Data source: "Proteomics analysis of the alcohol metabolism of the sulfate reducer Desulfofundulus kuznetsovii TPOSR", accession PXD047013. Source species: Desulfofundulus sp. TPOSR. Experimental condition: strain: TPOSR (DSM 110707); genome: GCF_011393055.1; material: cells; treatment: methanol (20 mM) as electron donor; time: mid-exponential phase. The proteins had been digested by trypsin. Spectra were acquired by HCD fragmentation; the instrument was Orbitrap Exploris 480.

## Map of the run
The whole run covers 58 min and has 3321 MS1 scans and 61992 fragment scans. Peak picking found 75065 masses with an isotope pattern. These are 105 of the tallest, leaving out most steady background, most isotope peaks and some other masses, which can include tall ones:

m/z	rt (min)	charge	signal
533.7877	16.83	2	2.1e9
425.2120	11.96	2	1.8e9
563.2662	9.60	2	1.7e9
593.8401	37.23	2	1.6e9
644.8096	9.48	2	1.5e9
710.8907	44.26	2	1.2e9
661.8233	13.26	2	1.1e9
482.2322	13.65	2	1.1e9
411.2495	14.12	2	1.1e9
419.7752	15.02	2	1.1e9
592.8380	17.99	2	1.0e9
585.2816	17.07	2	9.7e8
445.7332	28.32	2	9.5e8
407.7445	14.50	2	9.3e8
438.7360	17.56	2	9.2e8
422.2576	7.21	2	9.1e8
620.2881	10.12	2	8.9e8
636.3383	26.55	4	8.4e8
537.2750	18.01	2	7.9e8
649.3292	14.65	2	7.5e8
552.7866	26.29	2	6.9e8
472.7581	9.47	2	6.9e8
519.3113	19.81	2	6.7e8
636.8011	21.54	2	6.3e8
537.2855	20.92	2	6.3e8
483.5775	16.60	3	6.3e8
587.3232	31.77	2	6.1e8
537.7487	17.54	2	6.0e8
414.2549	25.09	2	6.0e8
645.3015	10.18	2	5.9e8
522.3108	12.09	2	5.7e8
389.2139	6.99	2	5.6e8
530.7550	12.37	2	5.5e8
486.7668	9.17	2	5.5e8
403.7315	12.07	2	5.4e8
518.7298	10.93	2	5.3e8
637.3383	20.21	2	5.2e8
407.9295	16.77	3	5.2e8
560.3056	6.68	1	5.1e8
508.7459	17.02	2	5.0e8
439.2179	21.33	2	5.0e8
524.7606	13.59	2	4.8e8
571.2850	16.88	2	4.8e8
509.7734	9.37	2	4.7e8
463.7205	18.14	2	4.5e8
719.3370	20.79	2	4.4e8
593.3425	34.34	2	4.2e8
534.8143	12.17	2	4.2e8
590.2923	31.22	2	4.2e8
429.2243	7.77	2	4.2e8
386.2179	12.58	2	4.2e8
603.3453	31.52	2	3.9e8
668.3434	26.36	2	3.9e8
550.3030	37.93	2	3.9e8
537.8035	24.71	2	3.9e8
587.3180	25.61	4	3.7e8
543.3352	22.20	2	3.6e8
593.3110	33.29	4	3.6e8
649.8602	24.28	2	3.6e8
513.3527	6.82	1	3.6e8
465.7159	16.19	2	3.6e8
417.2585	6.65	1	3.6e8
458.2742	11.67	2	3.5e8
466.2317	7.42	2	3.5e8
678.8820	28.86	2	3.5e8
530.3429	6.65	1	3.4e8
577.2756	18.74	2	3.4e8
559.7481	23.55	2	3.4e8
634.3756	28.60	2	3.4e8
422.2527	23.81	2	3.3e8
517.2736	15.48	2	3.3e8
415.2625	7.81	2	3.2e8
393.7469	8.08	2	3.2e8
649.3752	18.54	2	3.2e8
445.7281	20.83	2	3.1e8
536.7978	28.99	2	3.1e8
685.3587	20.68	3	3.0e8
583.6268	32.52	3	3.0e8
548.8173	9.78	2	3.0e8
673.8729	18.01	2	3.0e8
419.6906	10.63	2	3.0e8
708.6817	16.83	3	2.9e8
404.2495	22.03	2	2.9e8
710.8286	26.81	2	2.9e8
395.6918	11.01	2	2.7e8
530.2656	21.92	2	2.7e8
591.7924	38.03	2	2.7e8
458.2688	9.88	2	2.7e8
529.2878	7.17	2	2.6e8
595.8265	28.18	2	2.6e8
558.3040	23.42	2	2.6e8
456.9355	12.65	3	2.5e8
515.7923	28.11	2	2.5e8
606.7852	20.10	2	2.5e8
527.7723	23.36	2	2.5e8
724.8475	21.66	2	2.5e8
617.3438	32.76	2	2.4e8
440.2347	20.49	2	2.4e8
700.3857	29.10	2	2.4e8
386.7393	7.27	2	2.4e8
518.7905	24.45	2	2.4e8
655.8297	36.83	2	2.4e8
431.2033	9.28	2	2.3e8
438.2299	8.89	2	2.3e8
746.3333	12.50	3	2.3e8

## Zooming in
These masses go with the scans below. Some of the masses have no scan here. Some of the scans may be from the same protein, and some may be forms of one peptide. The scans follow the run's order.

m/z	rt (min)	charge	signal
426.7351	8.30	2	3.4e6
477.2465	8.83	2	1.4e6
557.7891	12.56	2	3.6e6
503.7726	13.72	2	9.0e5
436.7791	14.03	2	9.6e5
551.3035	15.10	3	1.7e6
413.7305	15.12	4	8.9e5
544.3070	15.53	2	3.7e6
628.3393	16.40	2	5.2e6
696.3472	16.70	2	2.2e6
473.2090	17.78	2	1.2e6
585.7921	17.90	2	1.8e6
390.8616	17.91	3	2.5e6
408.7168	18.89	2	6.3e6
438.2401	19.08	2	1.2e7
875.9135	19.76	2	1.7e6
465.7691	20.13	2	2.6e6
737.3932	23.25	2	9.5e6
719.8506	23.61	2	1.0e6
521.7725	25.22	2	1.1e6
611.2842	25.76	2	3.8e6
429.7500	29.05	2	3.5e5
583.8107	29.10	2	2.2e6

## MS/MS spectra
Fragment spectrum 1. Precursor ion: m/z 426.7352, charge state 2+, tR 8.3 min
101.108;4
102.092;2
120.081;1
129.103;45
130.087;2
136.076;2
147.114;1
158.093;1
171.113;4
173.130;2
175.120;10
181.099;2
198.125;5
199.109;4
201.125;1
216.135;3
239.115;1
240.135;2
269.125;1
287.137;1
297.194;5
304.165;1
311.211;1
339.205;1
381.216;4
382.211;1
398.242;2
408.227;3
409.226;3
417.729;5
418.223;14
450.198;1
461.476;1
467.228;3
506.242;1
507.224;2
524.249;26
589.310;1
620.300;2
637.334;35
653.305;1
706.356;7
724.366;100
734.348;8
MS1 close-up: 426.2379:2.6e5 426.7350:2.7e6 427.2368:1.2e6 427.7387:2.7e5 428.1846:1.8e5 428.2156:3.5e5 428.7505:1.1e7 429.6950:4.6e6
Best hit: KSLGYER
Est. probability: 99%
Could also be: none found
Fragment matches:
101.11 → a1
136.08 → imm. Y
158.09 → y1-17
171.11 → internal LG
173.13 → internal SL-28
175.12 → y1
198.13 → b2-18
199.11 → b2-17
201.13 → internal SL
216.14 → b2
287.14 → y2-17
304.17 → y2
311.21 → b3-18
417.73 → precursor-18(2+)
418.22 → precursor-17(2+)
450.20 → y3-17
467.23 → y3
506.24 → y4-18
507.22 → y4-17
524.25 → y4
637.33 → y5
706.36 → y6-18
724.37 → y6

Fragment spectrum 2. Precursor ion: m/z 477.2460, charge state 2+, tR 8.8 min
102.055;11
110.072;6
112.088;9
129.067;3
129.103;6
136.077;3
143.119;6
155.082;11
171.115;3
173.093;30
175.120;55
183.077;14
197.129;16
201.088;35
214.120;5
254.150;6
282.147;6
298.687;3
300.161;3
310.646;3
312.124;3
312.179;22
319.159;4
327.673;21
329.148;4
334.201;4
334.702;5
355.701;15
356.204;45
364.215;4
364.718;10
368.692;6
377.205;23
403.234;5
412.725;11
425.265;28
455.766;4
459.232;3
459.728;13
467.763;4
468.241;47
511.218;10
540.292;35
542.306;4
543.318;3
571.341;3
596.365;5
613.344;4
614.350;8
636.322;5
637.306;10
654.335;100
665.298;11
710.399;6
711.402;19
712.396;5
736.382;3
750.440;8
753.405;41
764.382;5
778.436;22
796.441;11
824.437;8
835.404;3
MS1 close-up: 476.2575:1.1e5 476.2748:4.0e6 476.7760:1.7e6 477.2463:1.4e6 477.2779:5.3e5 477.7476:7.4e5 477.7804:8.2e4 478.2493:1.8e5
Best hit: EAVNDLHR
Est. probability: 99%
Could also be: none found
Fragment matches:
102.06 → a1
110.07 → imm. H
112.09 → imm. R-17
143.12 → internal AV-28
171.12 → internal AV
173.09 → a2
175.12 → y1
183.08 → b2-18
201.09 → b2
214.12 → internal VN
282.15 → b3-18
312.18 → y2
319.16 → y5-17(2+)
327.67 → y5(2+)
329.15 → internal VND
368.69 → y6-17(2+)
377.21 → y6(2+)
412.73 → y7(2+)
425.27 → y3
468.24 → precursor-18(2+)
511.22 → b5-18
540.29 → y4
636.32 → y5-18
637.31 → y5-17
654.34 → y5
736.38 → y6-17
753.41 → y6
824.44 → y7

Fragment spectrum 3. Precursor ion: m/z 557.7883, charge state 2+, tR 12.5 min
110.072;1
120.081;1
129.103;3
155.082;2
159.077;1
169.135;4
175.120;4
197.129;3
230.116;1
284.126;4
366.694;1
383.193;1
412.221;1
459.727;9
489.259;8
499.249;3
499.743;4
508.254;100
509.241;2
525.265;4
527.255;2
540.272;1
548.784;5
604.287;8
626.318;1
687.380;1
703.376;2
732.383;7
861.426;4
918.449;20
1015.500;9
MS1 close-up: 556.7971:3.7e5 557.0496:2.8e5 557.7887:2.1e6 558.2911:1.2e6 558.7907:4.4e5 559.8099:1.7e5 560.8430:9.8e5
Best hit: VPGEKDWQR
Est. probability: 99%
Could also be: none found
Fragment matches:
155.08 → internal PG
169.14 → a2
175.12 → y1
197.13 → b2
284.13 → internal PGE
366.69 → y5(2+)
383.19 → b4
412.22 → internal PGEK
459.73 → y7(2+)
489.26 → y3
499.25 → y8-18(2+)
499.74 → y8-17(2+)
508.25 → y8(2+)
548.78 → precursor-18(2+)
604.29 → y4
626.32 → b6
732.38 → y5
861.43 → y6
918.45 → y7
1015.50 → y8

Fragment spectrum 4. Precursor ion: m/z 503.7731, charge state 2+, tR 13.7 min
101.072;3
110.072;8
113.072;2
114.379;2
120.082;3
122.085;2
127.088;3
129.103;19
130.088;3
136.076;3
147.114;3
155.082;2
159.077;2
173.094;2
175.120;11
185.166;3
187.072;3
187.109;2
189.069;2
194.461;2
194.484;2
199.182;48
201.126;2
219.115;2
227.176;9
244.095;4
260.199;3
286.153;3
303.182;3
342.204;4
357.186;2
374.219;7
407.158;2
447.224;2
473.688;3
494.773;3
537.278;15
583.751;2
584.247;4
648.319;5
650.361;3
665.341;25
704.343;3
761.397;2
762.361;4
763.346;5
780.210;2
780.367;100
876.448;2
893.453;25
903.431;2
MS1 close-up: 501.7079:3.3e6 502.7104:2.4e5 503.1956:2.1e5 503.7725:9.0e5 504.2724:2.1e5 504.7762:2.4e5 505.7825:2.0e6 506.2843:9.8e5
Best hit: IIDQYAQR
Est. probability: 99%
Could also be: none found
Fragment matches:
101.07 → imm. Q
136.08 → imm. Y
175.12 → y1
199.18 → a2
227.18 → b2
244.10 → internal DQ
286.15 → y2-17
303.18 → y2
342.20 → b3
374.22 → y3
407.16 → internal DQY
537.28 → y4
648.32 → y5-17
665.34 → y5
762.36 → y6-18
763.35 → y6-17
780.37 → y6
893.45 → y7

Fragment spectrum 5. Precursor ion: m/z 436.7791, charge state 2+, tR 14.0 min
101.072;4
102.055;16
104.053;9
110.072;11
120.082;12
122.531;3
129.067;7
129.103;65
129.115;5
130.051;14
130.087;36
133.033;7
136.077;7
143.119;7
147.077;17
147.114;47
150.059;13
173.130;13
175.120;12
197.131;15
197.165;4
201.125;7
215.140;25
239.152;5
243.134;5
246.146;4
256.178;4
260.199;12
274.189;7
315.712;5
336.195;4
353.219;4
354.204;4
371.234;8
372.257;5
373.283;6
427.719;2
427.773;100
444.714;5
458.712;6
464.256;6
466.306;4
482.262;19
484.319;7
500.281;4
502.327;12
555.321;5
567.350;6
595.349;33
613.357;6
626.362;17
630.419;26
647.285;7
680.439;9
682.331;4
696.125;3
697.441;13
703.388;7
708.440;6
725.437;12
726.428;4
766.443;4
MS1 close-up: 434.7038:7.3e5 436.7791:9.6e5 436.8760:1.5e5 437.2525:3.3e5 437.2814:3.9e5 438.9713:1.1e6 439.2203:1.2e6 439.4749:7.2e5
Best hit: EIKELIK
Est. probability: 99%
Could also be: none found
Fragment matches:
102.06 → a1
129.10 → y1-18
130.09 → y1-17
147.11 → y1
215.14 → a2
243.13 → b2
260.20 → y2
315.71 → y5(2+)
353.22 → b3-18
354.20 → b3-17
371.23 → b3
372.26 → y6(2+)
373.28 → y3
427.77 → precursor-18(2+)
482.26 → b4-18
484.32 → y4-18
500.28 → b4
502.33 → y4
595.35 → b5-18
613.36 → b5
630.42 → y5
708.44 → b6-18
726.43 → b6

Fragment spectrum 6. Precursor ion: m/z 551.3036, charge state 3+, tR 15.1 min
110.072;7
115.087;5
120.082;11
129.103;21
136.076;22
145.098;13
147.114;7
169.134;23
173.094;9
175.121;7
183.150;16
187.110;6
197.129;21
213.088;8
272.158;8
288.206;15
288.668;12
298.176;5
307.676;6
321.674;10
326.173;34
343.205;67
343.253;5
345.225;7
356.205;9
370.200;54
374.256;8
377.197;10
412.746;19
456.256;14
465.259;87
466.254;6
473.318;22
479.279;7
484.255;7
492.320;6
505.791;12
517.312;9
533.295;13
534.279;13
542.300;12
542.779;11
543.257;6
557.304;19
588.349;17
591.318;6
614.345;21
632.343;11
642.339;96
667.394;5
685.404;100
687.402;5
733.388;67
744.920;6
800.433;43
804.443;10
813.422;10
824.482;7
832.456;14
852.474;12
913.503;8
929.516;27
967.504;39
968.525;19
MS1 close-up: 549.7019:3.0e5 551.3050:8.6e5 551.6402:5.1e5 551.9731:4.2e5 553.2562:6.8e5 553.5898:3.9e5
Best hit: YGRPPAPIDPDVARK
Est. probability: 99%
Could also be: none found
Fragment matches:
129.10 → y1-18
136.08 → imm. Y
147.11 → y1
213.09 → internal DP
321.67 → b6(2+)
326.17 → internal PID
343.21 → y6(2+)
370.20 → b7(2+)
374.26 → y3
377.20 → b3
473.32 → y4
484.26 → b9(2+)
505.79 → y9(2+)
588.35 → y5
591.32 → internal PPAPID
614.35 → a6
642.34 → b6
667.39 → y6-18
685.40 → y6
744.92 → y14(2+)
800.43 → y7
824.48 → a8
852.47 → b8
913.50 → y8
967.50 → b9

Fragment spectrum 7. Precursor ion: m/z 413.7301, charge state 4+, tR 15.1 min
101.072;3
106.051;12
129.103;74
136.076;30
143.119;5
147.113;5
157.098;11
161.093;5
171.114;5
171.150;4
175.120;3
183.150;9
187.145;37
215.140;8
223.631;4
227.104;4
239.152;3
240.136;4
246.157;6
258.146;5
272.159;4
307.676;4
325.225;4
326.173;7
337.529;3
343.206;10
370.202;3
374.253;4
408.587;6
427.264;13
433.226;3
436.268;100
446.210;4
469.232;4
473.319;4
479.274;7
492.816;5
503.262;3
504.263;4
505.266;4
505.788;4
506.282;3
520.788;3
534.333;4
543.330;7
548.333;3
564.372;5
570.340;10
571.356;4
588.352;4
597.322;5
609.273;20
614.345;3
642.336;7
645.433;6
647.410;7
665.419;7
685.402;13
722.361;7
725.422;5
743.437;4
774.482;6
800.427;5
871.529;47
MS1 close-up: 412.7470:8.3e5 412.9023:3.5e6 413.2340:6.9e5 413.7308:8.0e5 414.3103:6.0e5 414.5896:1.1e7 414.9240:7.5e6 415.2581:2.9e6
The same neutral mass as scan 6, in a different charge state and at about the same time. The peaks in common include that scan's y1, y3, y4, y5, y6, y6(2+), y7 and y9(2+).
Best hit: YGRPPAPIDPDVARK
Est. probability: 99%
Could also be: none found
Fragment matches:
129.10 → y1-18
136.08 → imm. Y
147.11 → y1
337.53 → y9(3+)
343.21 → y6(2+)
370.20 → b7(2+)
374.25 → y3
473.32 → y4
505.79 → y9(2+)
570.34 → y5-18
588.35 → y5
614.35 → a6
642.34 → b6
685.40 → y6
722.36 → b7-17
800.43 → y7

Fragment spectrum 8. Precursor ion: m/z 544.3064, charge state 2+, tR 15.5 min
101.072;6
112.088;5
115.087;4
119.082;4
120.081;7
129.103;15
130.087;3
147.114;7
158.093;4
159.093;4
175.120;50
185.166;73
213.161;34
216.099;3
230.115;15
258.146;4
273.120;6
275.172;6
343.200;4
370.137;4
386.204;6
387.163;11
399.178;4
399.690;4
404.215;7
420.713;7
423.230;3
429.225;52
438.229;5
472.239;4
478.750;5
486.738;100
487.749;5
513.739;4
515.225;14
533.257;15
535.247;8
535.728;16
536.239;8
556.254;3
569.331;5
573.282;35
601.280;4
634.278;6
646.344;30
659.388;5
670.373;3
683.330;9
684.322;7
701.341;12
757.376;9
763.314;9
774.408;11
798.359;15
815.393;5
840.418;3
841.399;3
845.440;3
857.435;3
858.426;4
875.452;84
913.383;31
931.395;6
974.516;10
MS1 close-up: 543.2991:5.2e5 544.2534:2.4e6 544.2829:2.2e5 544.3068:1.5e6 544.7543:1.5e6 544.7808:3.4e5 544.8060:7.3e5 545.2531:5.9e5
Best hit: LVTQLEEQK
Est. probability: 99%
Could also be: none found
Fragment matches:
101.07 → imm. Q
129.10 → y1-18
130.09 → y1-17
147.11 → y1
185.17 → a2
213.16 → b2
230.12 → internal TQ
258.15 → y2-17
275.17 → y2
343.20 → internal TQL
386.20 → y3-18
404.22 → y3
429.23 → y7-18(2+)
438.23 → y7(2+)
472.24 → internal TQLE
533.26 → y4
646.34 → y5
757.38 → y6-17
774.41 → y6
857.44 → y7-18
858.43 → y7-17
875.45 → y7
974.52 → y8

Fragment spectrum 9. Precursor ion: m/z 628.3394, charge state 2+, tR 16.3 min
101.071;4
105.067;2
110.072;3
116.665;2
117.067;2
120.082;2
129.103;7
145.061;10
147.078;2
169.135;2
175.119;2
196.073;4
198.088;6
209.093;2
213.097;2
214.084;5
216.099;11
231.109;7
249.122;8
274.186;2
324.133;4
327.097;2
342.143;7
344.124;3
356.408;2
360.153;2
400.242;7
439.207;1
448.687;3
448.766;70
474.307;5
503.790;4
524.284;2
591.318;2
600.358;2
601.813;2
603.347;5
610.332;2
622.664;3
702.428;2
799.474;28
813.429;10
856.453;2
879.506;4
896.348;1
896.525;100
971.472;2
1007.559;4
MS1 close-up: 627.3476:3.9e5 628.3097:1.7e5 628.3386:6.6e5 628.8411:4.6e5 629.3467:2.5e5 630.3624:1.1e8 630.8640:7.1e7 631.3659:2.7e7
Best hit: GSSQPPVETVVR
Est. probability: 99%
Could also be: none found
Fragment matches:
101.07 → imm. Q
117.07 → a2
145.06 → b2
175.12 → y1
198.09 → internal SQ-18
214.08 → b3-18
216.10 → internal SQ
274.19 → y2
342.14 → b4-18
360.15 → b4
400.24 → y7(2+)
448.77 → y8(2+)
474.31 → y4
503.79 → y9-18(2+)
591.32 → y11-17(2+)
603.35 → y5
702.43 → y6
799.47 → y7
879.51 → y8-17
896.53 → y8
1007.56 → y9-17

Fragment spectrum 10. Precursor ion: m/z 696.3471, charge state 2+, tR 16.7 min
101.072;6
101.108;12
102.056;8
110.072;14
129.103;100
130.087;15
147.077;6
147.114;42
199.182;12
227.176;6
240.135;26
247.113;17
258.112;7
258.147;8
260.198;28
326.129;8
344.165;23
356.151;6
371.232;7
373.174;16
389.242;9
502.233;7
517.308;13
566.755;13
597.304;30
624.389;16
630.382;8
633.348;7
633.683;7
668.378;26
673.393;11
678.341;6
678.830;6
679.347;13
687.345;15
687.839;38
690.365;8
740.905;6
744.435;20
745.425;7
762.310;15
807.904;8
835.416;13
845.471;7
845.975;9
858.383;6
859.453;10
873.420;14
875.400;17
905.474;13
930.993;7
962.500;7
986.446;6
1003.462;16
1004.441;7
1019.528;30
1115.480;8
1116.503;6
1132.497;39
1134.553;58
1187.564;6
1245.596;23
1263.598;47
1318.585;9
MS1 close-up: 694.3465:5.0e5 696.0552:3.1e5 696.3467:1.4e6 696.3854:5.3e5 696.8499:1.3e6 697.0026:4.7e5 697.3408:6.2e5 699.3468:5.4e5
Best hit: KEDGSMNLQEIK
Est. probability: 99%
Could also be: none found
Fragment matches:
101.07 → imm. Q
101.11 → a1
102.06 → imm. E
129.10 → y1-18
130.09 → y1-17
147.11 → y1
240.14 → b2-18
258.11 → internal QE
258.15 → b2
260.20 → y2
356.15 → b3-17
371.23 → y3-18
373.17 → b3
389.24 → y3
502.23 → b9(2+)
517.31 → y4
566.76 → b10(2+)
630.38 → y5
687.35 → precursor-18(2+)
687.84 → precursor-17(2+)
744.44 → y6
762.31 → b7
858.38 → b8-17
875.40 → b8
962.50 → y8
1003.46 → b9
1019.53 → y9
1115.48 → b10-17
1132.50 → b10
1134.55 → y10
1245.60 → b11
1263.60 → y11

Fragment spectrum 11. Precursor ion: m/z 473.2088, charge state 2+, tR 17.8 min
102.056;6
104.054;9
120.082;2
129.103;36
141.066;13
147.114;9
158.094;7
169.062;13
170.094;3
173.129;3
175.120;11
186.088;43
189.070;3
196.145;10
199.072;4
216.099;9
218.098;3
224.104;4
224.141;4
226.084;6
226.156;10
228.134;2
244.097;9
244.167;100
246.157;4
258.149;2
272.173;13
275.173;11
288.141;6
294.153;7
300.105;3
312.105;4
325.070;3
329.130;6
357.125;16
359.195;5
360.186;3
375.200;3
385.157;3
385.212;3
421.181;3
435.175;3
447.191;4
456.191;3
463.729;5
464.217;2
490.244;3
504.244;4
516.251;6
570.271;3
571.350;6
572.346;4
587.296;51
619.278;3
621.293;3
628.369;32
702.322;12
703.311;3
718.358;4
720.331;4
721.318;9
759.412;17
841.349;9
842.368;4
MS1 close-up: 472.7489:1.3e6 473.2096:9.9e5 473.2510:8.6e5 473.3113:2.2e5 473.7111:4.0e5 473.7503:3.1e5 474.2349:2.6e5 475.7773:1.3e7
Best hit: NEDPWER
Est. probability: 95%
Could also be: none found
Fragment matches:
102.06 → imm. E
158.09 → y1-17
175.12 → y1
216.10 → a2
226.08 → b2-18
244.10 → b2
294.15 → y4(2+)
490.24 → y3
570.27 → y4-17
587.30 → y4
702.32 → y5

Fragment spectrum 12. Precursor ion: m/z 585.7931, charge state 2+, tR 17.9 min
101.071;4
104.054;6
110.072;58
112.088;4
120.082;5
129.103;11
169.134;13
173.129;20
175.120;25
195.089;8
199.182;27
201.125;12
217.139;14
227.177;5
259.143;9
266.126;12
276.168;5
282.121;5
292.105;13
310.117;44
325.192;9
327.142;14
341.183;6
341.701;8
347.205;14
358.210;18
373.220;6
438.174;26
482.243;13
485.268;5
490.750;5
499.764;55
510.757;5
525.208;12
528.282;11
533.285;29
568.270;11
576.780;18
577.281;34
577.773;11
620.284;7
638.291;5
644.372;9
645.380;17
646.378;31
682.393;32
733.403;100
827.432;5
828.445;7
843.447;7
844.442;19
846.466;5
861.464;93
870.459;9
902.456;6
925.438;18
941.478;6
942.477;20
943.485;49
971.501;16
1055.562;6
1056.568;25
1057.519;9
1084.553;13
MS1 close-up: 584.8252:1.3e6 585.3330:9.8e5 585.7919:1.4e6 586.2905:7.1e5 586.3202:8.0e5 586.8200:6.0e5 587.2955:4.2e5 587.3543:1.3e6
Best hit: DGHQSLWATR
Est. probability: 90%
Could also be: none found
Fragment matches:
101.07 → imm. Q
110.07 → imm. H
112.09 → imm. R-17
173.13 → internal SL-28
175.12 → y1
195.09 → internal GH
201.13 → internal SL
259.14 → y2-17
266.13 → internal HQ
276.17 → y2
282.12 → a3
292.11 → b3-18
310.12 → b3
347.21 → y3
438.17 → b4
499.76 → y8(2+)
525.21 → b5
533.29 → y4
576.78 → precursor-18(2+)
577.28 → precursor-17(2+)
620.28 → b6-18
638.29 → b6
733.40 → y6
843.45 → y7-18
844.44 → y7-17
861.46 → y7

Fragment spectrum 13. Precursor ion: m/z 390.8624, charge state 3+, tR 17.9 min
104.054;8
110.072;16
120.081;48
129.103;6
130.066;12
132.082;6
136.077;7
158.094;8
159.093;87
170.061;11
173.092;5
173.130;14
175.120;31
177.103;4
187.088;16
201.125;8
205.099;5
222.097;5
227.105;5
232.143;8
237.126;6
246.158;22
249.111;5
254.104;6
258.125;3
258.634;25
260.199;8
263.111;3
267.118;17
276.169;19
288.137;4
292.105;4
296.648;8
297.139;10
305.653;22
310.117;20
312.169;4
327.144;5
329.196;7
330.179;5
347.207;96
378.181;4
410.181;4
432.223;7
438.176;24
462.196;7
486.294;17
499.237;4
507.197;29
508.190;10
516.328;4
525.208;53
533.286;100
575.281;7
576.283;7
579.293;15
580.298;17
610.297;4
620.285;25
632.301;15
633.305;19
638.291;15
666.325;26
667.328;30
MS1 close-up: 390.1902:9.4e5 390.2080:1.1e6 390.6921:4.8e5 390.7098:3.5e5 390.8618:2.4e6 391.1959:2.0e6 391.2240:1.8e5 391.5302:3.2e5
The same neutral mass as scan 12, in a different charge state and at about the same time. Recurring here: scan 12's b3, b4, b5, b6, y1, y2, y3 and y4.
Best hit: DGHQSLWATR
Est. probability: 99%
Could also be: none found
Fragment matches:
110.07 → imm. H
158.09 → y1-17
159.09 → imm. W
173.09 → internal AT
173.13 → internal SL-28
175.12 → y1
201.13 → internal SL
254.10 → b5-18(2+)
258.13 → internal WA
258.63 → y4-17(2+)
263.11 → b5(2+)
276.17 → y2
292.11 → b3-18
310.12 → b3
329.20 → y3-18
330.18 → y3-17
347.21 → y3
410.18 → a4
438.18 → b4
507.20 → b5-18
525.21 → b5
533.29 → y4
610.30 → a6
620.29 → b6-18
638.29 → b6

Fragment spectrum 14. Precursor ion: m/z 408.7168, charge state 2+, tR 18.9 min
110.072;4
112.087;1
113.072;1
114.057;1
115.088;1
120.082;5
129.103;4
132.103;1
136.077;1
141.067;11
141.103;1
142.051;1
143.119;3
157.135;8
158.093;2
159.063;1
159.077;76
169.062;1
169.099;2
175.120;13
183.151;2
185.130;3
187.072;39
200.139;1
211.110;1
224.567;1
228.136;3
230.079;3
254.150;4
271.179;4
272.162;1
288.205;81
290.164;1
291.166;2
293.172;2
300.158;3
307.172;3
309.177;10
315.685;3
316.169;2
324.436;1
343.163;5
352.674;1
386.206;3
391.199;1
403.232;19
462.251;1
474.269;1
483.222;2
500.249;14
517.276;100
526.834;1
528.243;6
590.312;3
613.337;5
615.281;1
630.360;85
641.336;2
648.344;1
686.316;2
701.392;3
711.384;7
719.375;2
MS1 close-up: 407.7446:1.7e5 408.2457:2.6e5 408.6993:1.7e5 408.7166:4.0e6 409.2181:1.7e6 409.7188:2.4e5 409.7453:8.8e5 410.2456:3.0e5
Best hit: DALNDLR
Est. probability: 99%
Could also be: none found
Fragment matches:
112.09 → imm. R-17
157.14 → internal AL-28
158.09 → y1-17
159.08 → a2
169.06 → b2-18
175.12 → y1
185.13 → internal AL
187.07 → b2
200.14 → internal LN-28
228.14 → internal LN
230.08 → internal ND
271.18 → y2-17
272.16 → a3
288.21 → y2
300.16 → b3
307.17 → y5-17(2+)
315.69 → y5(2+)
343.16 → internal LND
386.21 → y3-17
403.23 → y3
500.25 → y4-17
517.28 → y4
613.34 → y5-17
630.36 → y5
701.39 → y6

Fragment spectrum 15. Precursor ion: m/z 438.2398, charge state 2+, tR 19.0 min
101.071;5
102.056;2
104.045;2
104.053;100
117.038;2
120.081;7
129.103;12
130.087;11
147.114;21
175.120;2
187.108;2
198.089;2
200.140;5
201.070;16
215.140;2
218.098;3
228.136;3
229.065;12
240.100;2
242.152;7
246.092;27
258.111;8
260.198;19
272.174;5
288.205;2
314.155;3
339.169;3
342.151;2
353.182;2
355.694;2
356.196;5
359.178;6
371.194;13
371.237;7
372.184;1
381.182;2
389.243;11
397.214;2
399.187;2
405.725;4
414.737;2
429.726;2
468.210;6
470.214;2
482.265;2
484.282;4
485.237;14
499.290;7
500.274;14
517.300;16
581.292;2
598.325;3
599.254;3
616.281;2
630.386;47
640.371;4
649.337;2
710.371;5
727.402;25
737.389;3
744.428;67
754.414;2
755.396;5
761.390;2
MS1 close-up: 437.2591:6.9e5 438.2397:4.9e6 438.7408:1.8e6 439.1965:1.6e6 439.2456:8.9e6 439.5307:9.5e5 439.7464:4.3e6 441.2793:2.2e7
Compared with scan 10, this peptide measures about 516.21 Da lighter. Shared peaks include that scan's y1, y2, y3, y4, y5 and y6. Moved by the same mass: scan 10's b7 to 246.09 (b2 here), b8 to 359.18 (b3 here), b10 to 616.28 (b5 here).
Best hit: MNLQEIK
Est. probability: 99%
Could also be: none found
Fragment matches:
101.07 → imm. Q
102.06 → imm. E
104.05 → imm. M
129.10 → y1-18
130.09 → y1-17
147.11 → y1
200.14 → internal NL-28
218.10 → a2
228.14 → internal NL
229.07 → b2-17
240.10 → internal QE-18
242.15 → internal LQ
246.09 → b2
258.11 → internal QE
260.20 → y2
342.15 → b3-17
353.18 → internal LQE-18
356.20 → internal NLQ
359.18 → b3
371.19 → internal LQE
389.24 → y3
429.73 → precursor-17(2+)
470.21 → b4-17
484.28 → internal LQEI
485.24 → internal NLQE
499.29 → y4-18
500.27 → y4-17
517.30 → y4
599.25 → b5-17
616.28 → b5
630.39 → y5
727.40 → y6-17
744.43 → y6

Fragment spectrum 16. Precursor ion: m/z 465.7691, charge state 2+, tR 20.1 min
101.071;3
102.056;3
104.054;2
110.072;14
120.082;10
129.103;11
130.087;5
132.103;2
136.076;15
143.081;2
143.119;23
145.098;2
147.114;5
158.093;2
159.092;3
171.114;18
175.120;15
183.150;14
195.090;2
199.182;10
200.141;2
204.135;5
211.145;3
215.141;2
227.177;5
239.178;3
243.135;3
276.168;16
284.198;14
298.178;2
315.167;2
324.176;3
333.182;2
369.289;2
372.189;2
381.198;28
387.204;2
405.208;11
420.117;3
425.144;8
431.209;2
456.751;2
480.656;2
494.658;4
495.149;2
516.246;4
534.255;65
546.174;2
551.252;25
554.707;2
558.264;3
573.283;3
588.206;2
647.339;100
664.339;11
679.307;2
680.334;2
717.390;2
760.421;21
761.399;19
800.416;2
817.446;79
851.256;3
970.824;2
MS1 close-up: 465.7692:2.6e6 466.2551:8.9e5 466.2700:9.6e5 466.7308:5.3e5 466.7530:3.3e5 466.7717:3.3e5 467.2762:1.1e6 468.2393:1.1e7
Best hit: LGIIEETR
Est. probability: 99%
Could also be: none found
Fragment matches:
102.06 → imm. E
143.12 → a2
158.09 → y1-17
171.11 → b2
175.12 → y1
199.18 → internal II-28
215.14 → internal IE-28
227.18 → internal II
243.14 → internal IE
276.17 → y2
284.20 → b3
315.17 → y5-18(2+)
324.18 → y5(2+)
387.20 → y3-18
405.21 → y3
516.25 → y4-18
534.26 → y4
647.34 → y5
760.42 → y6
800.42 → y7-17
817.45 → y7

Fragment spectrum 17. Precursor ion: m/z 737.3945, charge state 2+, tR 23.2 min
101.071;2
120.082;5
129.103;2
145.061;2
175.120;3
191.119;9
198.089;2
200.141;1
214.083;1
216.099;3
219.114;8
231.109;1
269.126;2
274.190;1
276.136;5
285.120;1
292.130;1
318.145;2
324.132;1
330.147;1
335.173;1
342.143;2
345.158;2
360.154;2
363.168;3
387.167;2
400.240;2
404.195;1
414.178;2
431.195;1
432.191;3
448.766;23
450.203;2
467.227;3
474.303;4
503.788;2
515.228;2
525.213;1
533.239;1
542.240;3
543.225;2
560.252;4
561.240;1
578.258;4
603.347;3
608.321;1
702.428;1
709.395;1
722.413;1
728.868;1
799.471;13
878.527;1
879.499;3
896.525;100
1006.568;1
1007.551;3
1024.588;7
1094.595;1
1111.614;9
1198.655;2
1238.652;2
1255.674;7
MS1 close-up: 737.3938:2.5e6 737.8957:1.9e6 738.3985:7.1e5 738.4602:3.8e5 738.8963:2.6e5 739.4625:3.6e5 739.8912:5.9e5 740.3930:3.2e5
Compared with scan 9, the neutral mass is about 218.11 Da heavier. Recurring here: that scan's y2, y4, y5, y6, y7, y7(2+), y8 and y8(2+). Moved by the same mass: that scan's b2 to 363.17 (b4 here), b4 to 578.26 (b6 here).
Best hit: AFGSSQPPVETVVR
Est. probability: 99%
Could also be: none found
Fragment matches:
101.07 → imm. Q
120.08 → imm. F
145.06 → internal GS
175.12 → y1
191.12 → a2
198.09 → internal SQ-18
216.10 → internal SQ
219.11 → b2
274.19 → y2
276.14 → b3
292.13 → internal FGS
335.17 → a4
345.16 → b4-18
360.15 → internal GSSQ
363.17 → b4
400.24 → y7(2+)
432.19 → b5-18
448.77 → y8(2+)
450.20 → b5
474.30 → y4
503.79 → y9-18(2+)
560.25 → b6-18
561.24 → b6-17
578.26 → b6
603.35 → y5
702.43 → y6
799.47 → y7
878.53 → y8-18
879.50 → y8-17
896.53 → y8
1006.57 → y9-18
1007.55 → y9-17
1024.59 → y9
1094.60 → y10-17
1111.61 → y10
1198.66 → y11
1238.65 → y12-17
1255.67 → y12

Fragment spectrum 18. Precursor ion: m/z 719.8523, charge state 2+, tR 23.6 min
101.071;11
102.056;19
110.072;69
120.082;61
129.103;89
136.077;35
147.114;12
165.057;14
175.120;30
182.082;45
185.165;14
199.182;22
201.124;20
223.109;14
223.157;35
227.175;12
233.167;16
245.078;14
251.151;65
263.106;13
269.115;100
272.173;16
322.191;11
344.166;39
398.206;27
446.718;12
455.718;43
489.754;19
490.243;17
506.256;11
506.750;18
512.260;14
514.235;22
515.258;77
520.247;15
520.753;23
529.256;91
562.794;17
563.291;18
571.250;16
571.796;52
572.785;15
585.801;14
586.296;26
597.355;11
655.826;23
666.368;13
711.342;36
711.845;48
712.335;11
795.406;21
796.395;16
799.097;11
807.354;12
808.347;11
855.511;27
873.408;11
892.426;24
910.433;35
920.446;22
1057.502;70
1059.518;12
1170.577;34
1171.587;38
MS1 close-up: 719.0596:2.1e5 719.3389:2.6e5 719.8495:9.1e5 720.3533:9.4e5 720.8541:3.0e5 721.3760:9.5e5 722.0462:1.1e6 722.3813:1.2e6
Best hit: HLAKSEEDFISY
Est. probability: 99%
Could also be: none found
Fragment matches:
102.06 → imm. E
110.07 → imm. H
120.08 → imm. F
136.08 → imm. Y
182.08 → y1
201.12 → internal IS
223.16 → a2
245.08 → internal ED
251.15 → b2
263.11 → internal DF
269.12 → y2
322.19 → b3
398.21 → b7(2+)
446.72 → b8-18(2+)
455.72 → b8(2+)
520.25 → b9-18(2+)
529.26 → b9(2+)
585.80 → b10(2+)
666.37 → b6
711.34 → precursor-17(2+)
711.85 → precursor-17(2+) M+1
795.41 → b7
892.43 → b8-18
910.43 → b8
1057.50 → b9
1170.58 → b10
1171.59 → b10 M+1

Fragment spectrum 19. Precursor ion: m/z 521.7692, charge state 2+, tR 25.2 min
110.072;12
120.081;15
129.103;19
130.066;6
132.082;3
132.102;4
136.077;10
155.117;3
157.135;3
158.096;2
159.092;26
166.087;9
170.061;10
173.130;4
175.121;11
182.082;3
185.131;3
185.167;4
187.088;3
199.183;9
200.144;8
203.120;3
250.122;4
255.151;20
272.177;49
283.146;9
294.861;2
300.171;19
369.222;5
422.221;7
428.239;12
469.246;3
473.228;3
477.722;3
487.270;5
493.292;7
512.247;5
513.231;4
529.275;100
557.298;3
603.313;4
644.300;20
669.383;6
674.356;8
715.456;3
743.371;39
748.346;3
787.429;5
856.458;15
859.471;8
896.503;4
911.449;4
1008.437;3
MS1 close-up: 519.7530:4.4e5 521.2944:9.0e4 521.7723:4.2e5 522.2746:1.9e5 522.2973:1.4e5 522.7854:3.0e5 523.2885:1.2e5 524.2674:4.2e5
Best hit: WLVDPQER
Est. probability: 90%
Could also be: none found
Fragment matches:
159.09 → imm. W
175.12 → y1
272.18 → a2
300.17 → b2
512.25 → y4-17
529.28 → y4
644.30 → y5
743.37 → y6
856.46 → y7

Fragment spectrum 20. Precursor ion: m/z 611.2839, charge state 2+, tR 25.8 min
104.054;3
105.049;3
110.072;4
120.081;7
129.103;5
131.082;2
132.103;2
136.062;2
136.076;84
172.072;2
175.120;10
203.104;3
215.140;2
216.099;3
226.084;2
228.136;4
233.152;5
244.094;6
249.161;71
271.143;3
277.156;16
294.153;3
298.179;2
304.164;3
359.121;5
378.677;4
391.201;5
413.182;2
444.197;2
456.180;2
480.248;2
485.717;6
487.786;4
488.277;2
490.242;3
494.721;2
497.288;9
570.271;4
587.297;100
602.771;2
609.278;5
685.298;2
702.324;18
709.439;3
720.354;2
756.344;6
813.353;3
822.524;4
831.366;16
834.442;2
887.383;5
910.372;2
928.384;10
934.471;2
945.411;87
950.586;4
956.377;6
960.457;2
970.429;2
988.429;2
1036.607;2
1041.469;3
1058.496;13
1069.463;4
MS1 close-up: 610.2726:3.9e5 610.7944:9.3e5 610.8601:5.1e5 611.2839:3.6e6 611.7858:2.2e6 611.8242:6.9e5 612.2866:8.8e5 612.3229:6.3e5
Compared with scan 11, this peptide measures about 276.15 Da heavier. Shared peaks include that scan's y1, y3, y4, y4(2+) and y5.
Best hit: YLNEDPWER
Est. probability: 99%
Could also be: none found
Fragment matches:
136.08 → imm. Y
175.12 → y1
216.10 → internal NE-28
226.08 → internal NE-18
228.14 → internal LN
244.09 → internal NE
249.16 → a2
277.16 → b2
294.15 → y4(2+)
304.16 → y2
359.12 → internal NED
391.20 → b3
413.18 → internal PWE
490.24 → y3
570.27 → y4-17
587.30 → y4
602.77 → precursor-17(2+)
685.30 → y5-17
702.32 → y5
813.35 → y6-18
831.37 → y6
928.38 → y7-17
945.41 → y7
1041.47 → y8-17
1058.50 → y8

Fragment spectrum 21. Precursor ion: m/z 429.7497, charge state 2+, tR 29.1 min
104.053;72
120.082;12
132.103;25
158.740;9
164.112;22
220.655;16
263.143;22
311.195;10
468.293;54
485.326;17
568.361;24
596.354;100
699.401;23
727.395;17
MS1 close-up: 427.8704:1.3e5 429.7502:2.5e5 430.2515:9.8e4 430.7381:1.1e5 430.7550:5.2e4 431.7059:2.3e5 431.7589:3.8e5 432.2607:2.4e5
Best hit: RTPLQML
Est. probability: 90%
Could also be: none found
Fragment matches:
104.05 → imm. M
132.10 → y1
263.14 → y2
468.29 → b4
568.36 → a5
596.35 → b5
699.40 → a6
727.40 → b6

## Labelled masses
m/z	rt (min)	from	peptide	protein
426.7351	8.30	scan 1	KSLGYER	Oxaloacetate decarboxylase, alpha subunit (A0A1M6GL86)
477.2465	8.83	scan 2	EAVNDLHR	Methyltransferase domain-containing protein (A0A1M6JSD8)
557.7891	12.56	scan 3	VPGEKDWQR	Endonuclease, Uma2 family (Restriction endonuclease fold) (A0A1M6K3C7)
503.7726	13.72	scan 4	IIDQYAQR	Endonuclease, Uma2 family (Restriction endonuclease fold) (A0A1M6K3C7)
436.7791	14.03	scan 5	EIKELIK	Oxaloacetate decarboxylase, alpha subunit (A0A1M6GL86)
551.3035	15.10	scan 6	YGRPPAPIDPDVARK	Oxaloacetate decarboxylase, alpha subunit (A0A1M6GL86)
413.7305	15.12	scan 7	YGRPPAPIDPDVARK	Oxaloacetate decarboxylase, alpha subunit (A0A1M6GL86)
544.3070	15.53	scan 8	LVTQLEEQK	Oxaloacetate decarboxylase, alpha subunit (A0A1M6GL86)
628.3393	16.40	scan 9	GSSQPPVETVVR	Oxaloacetate decarboxylase, alpha subunit (A0A1M6GL86)
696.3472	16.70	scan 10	KEDGSMNLQEIK	Oxaloacetate decarboxylase, alpha subunit (A0A1M6GL86)
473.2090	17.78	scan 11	NEDPWER	Oxaloacetate decarboxylase, alpha subunit (A0A1M6GL86)
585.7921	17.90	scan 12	DGHQSLWATR	Oxaloacetate decarboxylase, alpha subunit (A0A1M6GL86)
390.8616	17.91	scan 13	DGHQSLWATR	Oxaloacetate decarboxylase, alpha subunit (A0A1M6GL86)
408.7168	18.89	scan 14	DALNDLR	Oxaloacetate decarboxylase, alpha subunit (A0A1M6GL86)
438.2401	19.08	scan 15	MNLQEIK	Oxaloacetate decarboxylase, alpha subunit (A0A1M6GL86)
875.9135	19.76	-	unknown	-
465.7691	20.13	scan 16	LGIIEETR	Endonuclease, Uma2 family (Restriction endonuclease fold) (A0A1M6K3C7)
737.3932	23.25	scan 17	AFGSSQPPVETVVR	Oxaloacetate decarboxylase, alpha subunit (A0A1M6GL86)
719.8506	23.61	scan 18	HLAKSEEDFISY	Oxaloacetate decarboxylase, alpha subunit (A0A1M6GL86)
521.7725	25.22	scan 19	WLVDPQER	Endonuclease, Uma2 family (Restriction endonuclease fold) (A0A1M6K3C7)
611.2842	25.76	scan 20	YLNEDPWER	Oxaloacetate decarboxylase, alpha subunit (A0A1M6GL86)
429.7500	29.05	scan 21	RTPLQML	Oxaloacetate decarboxylase, alpha subunit (A0A1M6GL86)
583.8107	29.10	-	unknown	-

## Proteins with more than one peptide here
- Scans 1, 5, 6, 7, 8, 9, 10, 11, 12, 13, 14, 15, 17, 18, 20 and 21: 14 peptides of Oxaloacetate decarboxylase, alpha subunit (SAMN02745219_01775, A0A1M6GL86, Desulfofundulus thermosubterraneus). These scans cover residues 12-21, 56-64, 74-80, 116-122, 233-246, 274-280, 303-311, 372-386, 415-426 and 466-481 of its 623 residues.
- Scans 3, 4, 16 and 19: 4 peptides of Endonuclease, Uma2 family (Restriction endonuclease fold) (SAMN02745219_02779, A0A1M6K3C7, Desulfofundulus thermosubterraneus). These scans cover residues 54-61, 97-104, 141-148 and 154-162 of its 193 residues.